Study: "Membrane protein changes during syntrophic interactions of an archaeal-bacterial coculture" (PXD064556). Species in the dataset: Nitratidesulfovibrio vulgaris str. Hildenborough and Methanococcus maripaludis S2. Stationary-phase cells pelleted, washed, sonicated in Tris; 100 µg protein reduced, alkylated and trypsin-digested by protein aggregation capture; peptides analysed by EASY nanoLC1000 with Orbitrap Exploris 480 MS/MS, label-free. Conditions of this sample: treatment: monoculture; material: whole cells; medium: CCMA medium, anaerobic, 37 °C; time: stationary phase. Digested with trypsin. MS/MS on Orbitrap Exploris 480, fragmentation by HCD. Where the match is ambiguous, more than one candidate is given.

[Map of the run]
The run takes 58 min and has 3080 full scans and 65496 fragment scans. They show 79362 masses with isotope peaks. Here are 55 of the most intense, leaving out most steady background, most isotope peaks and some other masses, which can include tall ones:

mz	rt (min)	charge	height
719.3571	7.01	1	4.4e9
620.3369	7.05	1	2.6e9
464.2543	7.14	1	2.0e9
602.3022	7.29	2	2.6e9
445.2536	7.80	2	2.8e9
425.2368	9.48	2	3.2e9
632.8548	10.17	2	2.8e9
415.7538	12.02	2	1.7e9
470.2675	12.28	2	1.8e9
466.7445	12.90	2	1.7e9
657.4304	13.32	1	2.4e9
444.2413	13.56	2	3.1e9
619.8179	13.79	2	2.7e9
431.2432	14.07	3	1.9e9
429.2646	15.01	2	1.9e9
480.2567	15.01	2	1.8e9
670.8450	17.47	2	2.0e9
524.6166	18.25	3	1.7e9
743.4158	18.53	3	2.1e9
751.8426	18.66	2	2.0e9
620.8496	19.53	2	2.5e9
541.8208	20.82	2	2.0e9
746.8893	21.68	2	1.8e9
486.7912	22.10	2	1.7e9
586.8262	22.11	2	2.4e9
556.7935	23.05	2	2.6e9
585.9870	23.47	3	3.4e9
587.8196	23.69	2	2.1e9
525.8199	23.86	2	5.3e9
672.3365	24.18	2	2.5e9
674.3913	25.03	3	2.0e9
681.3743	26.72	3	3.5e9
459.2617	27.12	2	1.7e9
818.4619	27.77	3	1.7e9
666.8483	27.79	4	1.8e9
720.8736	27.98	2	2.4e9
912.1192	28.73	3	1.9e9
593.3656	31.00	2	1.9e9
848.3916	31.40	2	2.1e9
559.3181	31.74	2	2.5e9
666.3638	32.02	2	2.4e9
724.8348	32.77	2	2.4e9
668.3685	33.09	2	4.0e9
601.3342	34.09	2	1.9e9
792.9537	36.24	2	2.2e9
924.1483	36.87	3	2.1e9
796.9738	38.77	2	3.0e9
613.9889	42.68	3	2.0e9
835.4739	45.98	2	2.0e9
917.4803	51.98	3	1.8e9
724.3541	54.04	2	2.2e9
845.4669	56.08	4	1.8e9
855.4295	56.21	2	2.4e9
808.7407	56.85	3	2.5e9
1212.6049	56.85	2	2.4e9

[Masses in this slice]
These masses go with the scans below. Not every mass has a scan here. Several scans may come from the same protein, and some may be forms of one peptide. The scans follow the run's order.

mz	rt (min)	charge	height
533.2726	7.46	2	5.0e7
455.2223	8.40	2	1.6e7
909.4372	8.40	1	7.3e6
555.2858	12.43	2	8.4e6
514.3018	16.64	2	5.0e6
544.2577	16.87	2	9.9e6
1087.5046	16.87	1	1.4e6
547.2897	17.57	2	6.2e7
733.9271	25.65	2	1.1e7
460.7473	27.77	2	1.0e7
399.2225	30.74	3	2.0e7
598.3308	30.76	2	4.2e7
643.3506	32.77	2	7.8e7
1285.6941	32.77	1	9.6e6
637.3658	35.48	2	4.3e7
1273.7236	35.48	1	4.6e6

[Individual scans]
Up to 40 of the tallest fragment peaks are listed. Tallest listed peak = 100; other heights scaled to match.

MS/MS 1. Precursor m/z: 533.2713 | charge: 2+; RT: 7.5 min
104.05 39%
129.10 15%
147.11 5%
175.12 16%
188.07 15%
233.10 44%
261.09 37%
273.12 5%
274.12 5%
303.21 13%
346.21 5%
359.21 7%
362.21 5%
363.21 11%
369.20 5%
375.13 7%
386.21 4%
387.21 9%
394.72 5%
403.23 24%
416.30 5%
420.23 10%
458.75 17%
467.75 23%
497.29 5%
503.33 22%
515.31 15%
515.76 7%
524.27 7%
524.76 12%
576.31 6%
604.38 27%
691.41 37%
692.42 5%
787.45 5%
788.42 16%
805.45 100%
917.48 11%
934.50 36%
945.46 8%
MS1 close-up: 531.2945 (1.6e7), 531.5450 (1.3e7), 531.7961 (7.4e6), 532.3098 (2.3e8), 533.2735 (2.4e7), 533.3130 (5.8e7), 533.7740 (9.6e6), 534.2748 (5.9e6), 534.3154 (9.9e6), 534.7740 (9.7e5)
Annotation:
175.12  y1
303.21  y2
416.30  y3
503.33  y4
604.38  y5
691.41  y6
346.21  y6++
805.45  y7
403.23  y7++
934.50  y8
467.75  y8++
261.09  b2
375.13  b3
787.45  y7-H2O
788.42  y7-NH3
394.72  y7-NH3++
917.48  y8-NH3
458.75  y8-H2O++
233.10  a2
524.27  p-H2O++
524.76  p-NH3++
104.05  imm. M
Plausible peptides:
  MENSTSIKR	confident

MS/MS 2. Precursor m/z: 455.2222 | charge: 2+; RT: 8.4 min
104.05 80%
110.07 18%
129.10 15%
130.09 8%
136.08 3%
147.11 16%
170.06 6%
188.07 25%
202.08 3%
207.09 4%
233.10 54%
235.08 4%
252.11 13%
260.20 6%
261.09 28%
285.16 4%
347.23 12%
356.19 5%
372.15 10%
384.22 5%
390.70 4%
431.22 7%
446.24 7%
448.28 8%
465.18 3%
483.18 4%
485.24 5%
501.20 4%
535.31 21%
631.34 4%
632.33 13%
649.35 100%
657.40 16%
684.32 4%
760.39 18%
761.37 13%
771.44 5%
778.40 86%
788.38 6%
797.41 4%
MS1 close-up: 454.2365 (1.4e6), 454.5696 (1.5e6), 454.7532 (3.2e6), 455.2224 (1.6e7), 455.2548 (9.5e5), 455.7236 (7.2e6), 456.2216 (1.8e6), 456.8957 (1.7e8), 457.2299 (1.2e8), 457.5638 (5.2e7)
Against scan 1, the neutral mass is about 156.10 Da lighter. Recurring here: scan 1's b2. Moved by the same mass: that scan's y2 to 147.11 (y1 here), y3 to 260.20 (y2 here), y4 to 347.23 (y3 here), y5 to 448.28 (y4 here), y6 to 535.31 (y5 here).
Annotation:
147.11  y1
260.20  y2
347.23  y3
448.28  y4
535.31  y5
649.35  y6
778.40  y7
261.09  b2
129.10  y1-H2O
130.09  y1-NH3
631.34  y6-H2O
632.33  y6-NH3
760.39  y7-H2O
761.37  y7-NH3
233.10  a2
202.08  int NS
104.05  imm. M
Plausible peptides:
  MENSTSIK	confident

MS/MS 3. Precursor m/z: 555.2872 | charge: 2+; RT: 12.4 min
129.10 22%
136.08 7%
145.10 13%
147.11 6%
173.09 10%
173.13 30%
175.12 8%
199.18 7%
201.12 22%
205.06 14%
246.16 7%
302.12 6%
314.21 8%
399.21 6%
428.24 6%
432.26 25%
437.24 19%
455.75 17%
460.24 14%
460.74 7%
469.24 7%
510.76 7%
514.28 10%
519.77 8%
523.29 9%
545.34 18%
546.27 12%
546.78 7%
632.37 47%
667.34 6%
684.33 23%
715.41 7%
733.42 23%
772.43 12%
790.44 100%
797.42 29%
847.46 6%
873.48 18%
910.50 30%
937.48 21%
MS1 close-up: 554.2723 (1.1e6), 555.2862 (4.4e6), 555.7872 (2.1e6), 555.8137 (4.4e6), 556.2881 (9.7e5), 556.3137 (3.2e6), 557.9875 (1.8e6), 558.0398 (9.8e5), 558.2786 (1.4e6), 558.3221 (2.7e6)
Annotation:
175.12  y1
246.16  y2
432.26  y4
545.34  y5
632.37  y6
733.42  y7
790.44  y8
937.48  y9
469.24  y9++
519.77  y10++
173.09  b2
715.41  y7-H2O
772.43  y8-H2O
873.48  y9-CH4SO
437.24  y9-CH4SO++
460.24  y9-H2O++
510.76  y10-H2O++
302.12  b3-H2O
145.10  a2
523.29  p-CH4SO++
205.06  int M[Oxidation]G
Plausible peptides:
  ATM[Oxidation]GTSLSVAR	possible
  ATM[Oxidation]GTSISVAR	possible
The I/L forms fit the peaks equally well.
Likely also present: SIIIESHSPK, 2+, precursor 555.81. Ions: y1 147.11, b2 201.12, b3 314.21, y6 684.33, y7 797.42, y8 910.50

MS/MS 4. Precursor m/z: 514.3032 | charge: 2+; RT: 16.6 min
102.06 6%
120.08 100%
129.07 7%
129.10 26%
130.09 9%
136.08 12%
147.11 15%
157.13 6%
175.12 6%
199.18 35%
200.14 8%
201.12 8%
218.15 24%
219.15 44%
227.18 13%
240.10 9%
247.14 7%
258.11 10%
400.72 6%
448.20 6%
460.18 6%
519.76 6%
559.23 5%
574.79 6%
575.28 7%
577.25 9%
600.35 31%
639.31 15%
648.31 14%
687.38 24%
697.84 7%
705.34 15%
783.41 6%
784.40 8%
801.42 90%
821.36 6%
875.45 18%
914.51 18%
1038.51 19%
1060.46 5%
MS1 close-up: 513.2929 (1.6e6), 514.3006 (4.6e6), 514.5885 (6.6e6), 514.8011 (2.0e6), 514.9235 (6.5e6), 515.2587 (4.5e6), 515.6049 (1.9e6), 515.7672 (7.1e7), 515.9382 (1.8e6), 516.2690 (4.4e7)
Annotation:
147.11  y1
218.15  y2
600.35  y5
687.38  y6
801.42  y7
914.51  y8
227.18  b2
129.10  y1-H2O
130.09  y1-NH3
200.14  y2-H2O
201.12  y2-NH3
783.41  y7-H2O
784.40  y7-NH3
199.18  a2
102.06  imm. E
Plausible peptides:
  ILNSEPRAK	probable
Likely also present: FVEQYGIKEDDAK, 3+, precursor 514.59. Ions: b2 247.14, y5 577.25, y6 705.34, y8 875.45, y9 1038.51

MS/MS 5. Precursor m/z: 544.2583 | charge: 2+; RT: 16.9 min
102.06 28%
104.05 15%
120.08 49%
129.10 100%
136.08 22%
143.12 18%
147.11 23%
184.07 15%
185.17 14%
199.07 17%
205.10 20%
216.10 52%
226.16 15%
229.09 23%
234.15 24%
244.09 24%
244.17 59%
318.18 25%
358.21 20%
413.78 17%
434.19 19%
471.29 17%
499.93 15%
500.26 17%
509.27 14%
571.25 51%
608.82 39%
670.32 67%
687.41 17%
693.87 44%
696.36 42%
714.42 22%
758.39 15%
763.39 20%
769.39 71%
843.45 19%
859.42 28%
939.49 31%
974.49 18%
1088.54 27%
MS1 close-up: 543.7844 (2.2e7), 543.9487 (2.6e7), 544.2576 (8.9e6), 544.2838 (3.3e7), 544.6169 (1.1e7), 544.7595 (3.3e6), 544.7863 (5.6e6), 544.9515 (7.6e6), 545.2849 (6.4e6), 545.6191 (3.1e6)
Annotation:
147.11  y1
234.15  y2
696.36  y6
859.42  y7
229.09  b2
129.10  y1-H2O
102.06  imm. E
136.08  imm. Y
Plausible peptides:
  NNYGEYISK	probable
Likely also present: NEGIKNMEDKLNPK, 3+, precursor 543.95. Ions: b2 244.09, y2 244.17, y3 358.21, y4 471.29, y6 714.42, y7 843.45, y8 974.49, y9 1088.54

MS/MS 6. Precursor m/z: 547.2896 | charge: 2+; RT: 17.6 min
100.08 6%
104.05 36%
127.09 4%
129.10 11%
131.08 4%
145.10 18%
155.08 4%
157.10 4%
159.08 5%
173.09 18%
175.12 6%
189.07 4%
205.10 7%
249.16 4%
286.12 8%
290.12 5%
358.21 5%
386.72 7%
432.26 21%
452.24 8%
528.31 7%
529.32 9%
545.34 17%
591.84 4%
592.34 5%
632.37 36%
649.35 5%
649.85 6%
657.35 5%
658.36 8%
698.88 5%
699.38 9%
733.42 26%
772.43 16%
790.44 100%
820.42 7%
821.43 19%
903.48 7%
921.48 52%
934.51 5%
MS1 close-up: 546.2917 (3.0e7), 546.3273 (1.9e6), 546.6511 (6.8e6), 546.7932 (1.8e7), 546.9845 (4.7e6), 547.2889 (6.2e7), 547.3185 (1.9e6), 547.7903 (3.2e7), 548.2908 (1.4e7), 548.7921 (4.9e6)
Annotation:
175.12  y1
432.26  y4
545.34  y5
632.37  y6
733.42  y7
790.44  y8
921.48  y9
173.09  b2
528.31  y5-NH3
358.21  y7-H2O++
772.43  y8-H2O
386.72  y8-H2O++
903.48  y9-H2O
452.24  y9-H2O++
155.08  b2-H2O
286.12  b3-H2O
145.10  a2
131.08  int GT-CO
159.08  int GT
189.07  int MG
290.12  int TMG
104.05  imm. M
Plausible peptides:
  ATMGTSLSVAR	possible
  ATMGTSISVAR	possible
The I/L forms fit the peaks equally well.

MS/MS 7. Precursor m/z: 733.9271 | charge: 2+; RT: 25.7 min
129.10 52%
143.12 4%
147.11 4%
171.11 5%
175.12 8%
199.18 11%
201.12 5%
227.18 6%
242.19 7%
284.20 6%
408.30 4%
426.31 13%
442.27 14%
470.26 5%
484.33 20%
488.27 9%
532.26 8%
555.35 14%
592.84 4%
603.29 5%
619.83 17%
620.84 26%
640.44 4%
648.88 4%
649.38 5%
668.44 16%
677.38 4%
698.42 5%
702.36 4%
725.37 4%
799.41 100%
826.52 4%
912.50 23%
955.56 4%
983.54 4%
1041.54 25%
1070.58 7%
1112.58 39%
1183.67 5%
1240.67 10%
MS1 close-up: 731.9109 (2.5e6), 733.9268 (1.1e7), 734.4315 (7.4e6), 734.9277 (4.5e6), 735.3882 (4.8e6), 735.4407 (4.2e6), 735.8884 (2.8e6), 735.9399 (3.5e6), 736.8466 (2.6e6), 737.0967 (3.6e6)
Annotation:
175.12  y1
484.33  y4
698.42  y6
826.52  y7
955.56  y8
1070.58  y9
1183.67  y10
648.88  y11++
171.11  b2
284.20  b3
983.54  b9
143.12  a2
649.38  y11++ isotope
Plausible peptides:
  AVILDEKVDPVIR	probable

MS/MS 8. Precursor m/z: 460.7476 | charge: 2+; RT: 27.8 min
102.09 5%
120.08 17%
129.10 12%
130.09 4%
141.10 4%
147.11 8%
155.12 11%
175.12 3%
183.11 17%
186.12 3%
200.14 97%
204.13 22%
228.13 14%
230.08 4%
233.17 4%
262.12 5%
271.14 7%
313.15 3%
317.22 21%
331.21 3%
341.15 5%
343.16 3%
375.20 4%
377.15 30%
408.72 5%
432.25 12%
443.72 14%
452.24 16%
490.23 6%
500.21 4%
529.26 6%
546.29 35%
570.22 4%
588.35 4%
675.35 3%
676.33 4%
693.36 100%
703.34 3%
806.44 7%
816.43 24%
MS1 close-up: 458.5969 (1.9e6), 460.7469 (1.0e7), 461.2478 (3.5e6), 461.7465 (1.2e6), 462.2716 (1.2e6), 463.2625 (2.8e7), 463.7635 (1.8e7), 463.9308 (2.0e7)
Annotation:
147.11  y1
204.13  y2
317.22  y3
432.25  y4
546.29  y5
693.36  y6
806.44  y7
228.13  b2
375.20  b3
129.10  y1-H2O
130.09  y1-NH3
186.12  y2-H2O
529.26  y5-NH3
675.35  y6-H2O
676.33  y6-NH3
200.14  a2
230.08  int ND
262.12  int FN
343.16  int NDI
377.15  int FND
490.23  int LFND
120.08  imm. F
Plausible peptides:
  NLFNDIGK	confident

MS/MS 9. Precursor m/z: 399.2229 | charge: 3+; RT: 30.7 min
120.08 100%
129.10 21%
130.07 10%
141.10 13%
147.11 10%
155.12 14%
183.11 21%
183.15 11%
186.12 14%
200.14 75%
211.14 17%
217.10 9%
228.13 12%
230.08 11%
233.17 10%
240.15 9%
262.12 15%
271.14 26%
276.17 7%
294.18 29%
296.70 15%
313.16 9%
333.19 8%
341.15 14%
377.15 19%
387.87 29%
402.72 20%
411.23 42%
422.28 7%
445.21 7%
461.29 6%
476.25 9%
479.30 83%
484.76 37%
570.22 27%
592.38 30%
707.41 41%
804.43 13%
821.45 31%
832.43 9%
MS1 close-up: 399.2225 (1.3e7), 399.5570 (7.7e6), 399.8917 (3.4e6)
Compared with scan 8, this peptide measures about 275.17 Da heavier. Shared peaks include scan 8's b2 and y1. Shifted by that mass: that scan's y2 to 479.30 (y4 here), y3 to 592.38 (y5 here), y4 to 707.41 (y6 here), y5 to 821.45 (y7 here).
Annotation:
147.11  y1
294.18  y2
422.28  y3
479.30  y4
240.15  y4++
592.38  y5
296.70  y5++
707.41  y6
821.45  y7
411.23  y7++
484.76  y8++
228.13  b2
129.10  y1-H2O
276.17  y2-H2O
461.29  y4-H2O
804.43  y7-NH3
402.72  y7-NH3++
476.25  y8-NH3++
200.14  a2
186.12  int GK
230.08  int ND
262.12  int FN
333.19  int GKF
377.15  int FND
120.08  imm. F
Plausible peptides:
  NLFNDIGKFK	confident

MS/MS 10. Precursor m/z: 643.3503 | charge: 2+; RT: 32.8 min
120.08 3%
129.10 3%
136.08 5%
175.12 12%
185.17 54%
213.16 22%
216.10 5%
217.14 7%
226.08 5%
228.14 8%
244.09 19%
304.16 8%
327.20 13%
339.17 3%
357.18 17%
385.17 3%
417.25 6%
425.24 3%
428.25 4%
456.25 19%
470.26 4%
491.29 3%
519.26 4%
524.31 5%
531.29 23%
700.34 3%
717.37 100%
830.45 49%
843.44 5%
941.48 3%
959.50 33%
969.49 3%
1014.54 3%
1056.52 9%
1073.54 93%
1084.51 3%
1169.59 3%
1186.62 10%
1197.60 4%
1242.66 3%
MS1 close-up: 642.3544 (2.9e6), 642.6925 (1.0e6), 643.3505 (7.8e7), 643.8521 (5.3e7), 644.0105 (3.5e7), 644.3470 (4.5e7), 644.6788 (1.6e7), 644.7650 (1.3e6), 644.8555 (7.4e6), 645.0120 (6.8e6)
Annotation:
175.12  y1
304.16  y2
417.25  y3
531.29  y4
717.37  y5
830.45  y6
959.50  y7
1073.54  y8
1186.62  y9
213.16  b2
327.20  b3
456.25  b4
700.34  y5-NH3
941.48  y7-H2O
1056.52  y8-NH3
1169.59  y9-NH3
185.17  a2
428.25  a4
216.10  int NE-CO
226.08  int NE-H2O
228.14  int LN
244.09  int NE
339.17  int LNE-H2O
357.18  int LNE
470.26  int LNEI
Plausible peptides:
  VLNEIWNIER	confident

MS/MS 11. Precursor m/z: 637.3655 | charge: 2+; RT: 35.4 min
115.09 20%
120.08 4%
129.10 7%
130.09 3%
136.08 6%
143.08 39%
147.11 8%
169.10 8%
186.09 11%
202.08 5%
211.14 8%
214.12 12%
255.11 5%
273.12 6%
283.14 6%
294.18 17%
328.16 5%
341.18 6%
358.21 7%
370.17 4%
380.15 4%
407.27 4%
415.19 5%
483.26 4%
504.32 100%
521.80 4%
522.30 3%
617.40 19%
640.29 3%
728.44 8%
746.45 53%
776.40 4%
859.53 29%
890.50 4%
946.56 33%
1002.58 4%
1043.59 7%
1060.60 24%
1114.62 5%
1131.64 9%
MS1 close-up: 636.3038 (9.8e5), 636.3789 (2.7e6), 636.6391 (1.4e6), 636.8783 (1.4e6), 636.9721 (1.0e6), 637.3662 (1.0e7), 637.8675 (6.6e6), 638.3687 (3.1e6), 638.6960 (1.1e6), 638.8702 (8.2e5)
Annotation:
147.11  y1
294.18  y2
407.27  y3
504.32  y4
617.40  y5
746.45  y6
859.53  y7
946.56  y8
1060.60  y9
1131.64  y10
143.08  b2
214.12  b3
328.16  b4
415.19  b5
129.10  y1-H2O
130.09  y1-NH3
728.44  y6-H2O
1043.59  y9-NH3
521.80  y9-H2O++
522.30  y9-NH3++
1114.62  y10-NH3
640.29  b7-NH3
115.09  a2
186.09  int AN
202.08  int NS
211.14  int IP
255.11  int ANS-H2O
273.12  int ANS
358.21  int PLF
120.08  imm. F
Plausible peptides:
  AAANSIEIPLFK	confident

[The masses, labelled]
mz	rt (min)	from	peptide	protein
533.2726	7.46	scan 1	MENSTSIKR	Enolase (Q6LXM2)
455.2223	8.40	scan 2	MENSTSIK	Enolase (Q6LXM2)
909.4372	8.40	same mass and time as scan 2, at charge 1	MENSTSIK	Enolase (Q6LXM2)
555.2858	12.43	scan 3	ATM[Oxidation]GTSLSVAR (I or L uncertain)	Enolase (Q6LXM2)
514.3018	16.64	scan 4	ILNSEPRAK	-
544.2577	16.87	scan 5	NNYGEYISK	Enolase (Q6LXM2)
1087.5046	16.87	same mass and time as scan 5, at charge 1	NNYGEYISK	Enolase (Q6LXM2)
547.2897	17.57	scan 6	ATMGTSLSVAR (I or L uncertain)	Enolase (Q6LXM2)
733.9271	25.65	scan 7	AVILDEKVDPVIR	atpI
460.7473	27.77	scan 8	NLFNDIGK	Enolase (Q6LXM2)
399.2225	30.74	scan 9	NLFNDIGKFK	Enolase (Q6LXM2)
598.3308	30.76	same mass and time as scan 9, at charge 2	NLFNDIGKFK	Enolase (Q6LXM2)
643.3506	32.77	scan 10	VLNEIWNIER	Enolase (Q6LXM2)
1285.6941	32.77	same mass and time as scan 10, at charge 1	VLNEIWNIER	Enolase (Q6LXM2)
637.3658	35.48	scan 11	AAANSIEIPLFK	Enolase (Q6LXM2)
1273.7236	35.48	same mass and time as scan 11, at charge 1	AAANSIEIPLFK	Enolase (Q6LXM2)

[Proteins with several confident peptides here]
- Scans 1, 2, 3, 5, 6, 8, 9, 10 and 11: 8 peptides of Enolase (MMP1328, Q6LXM2). These scans cover residues 1-9, 83-105, 161-179 and 292-301 of its 311 residues.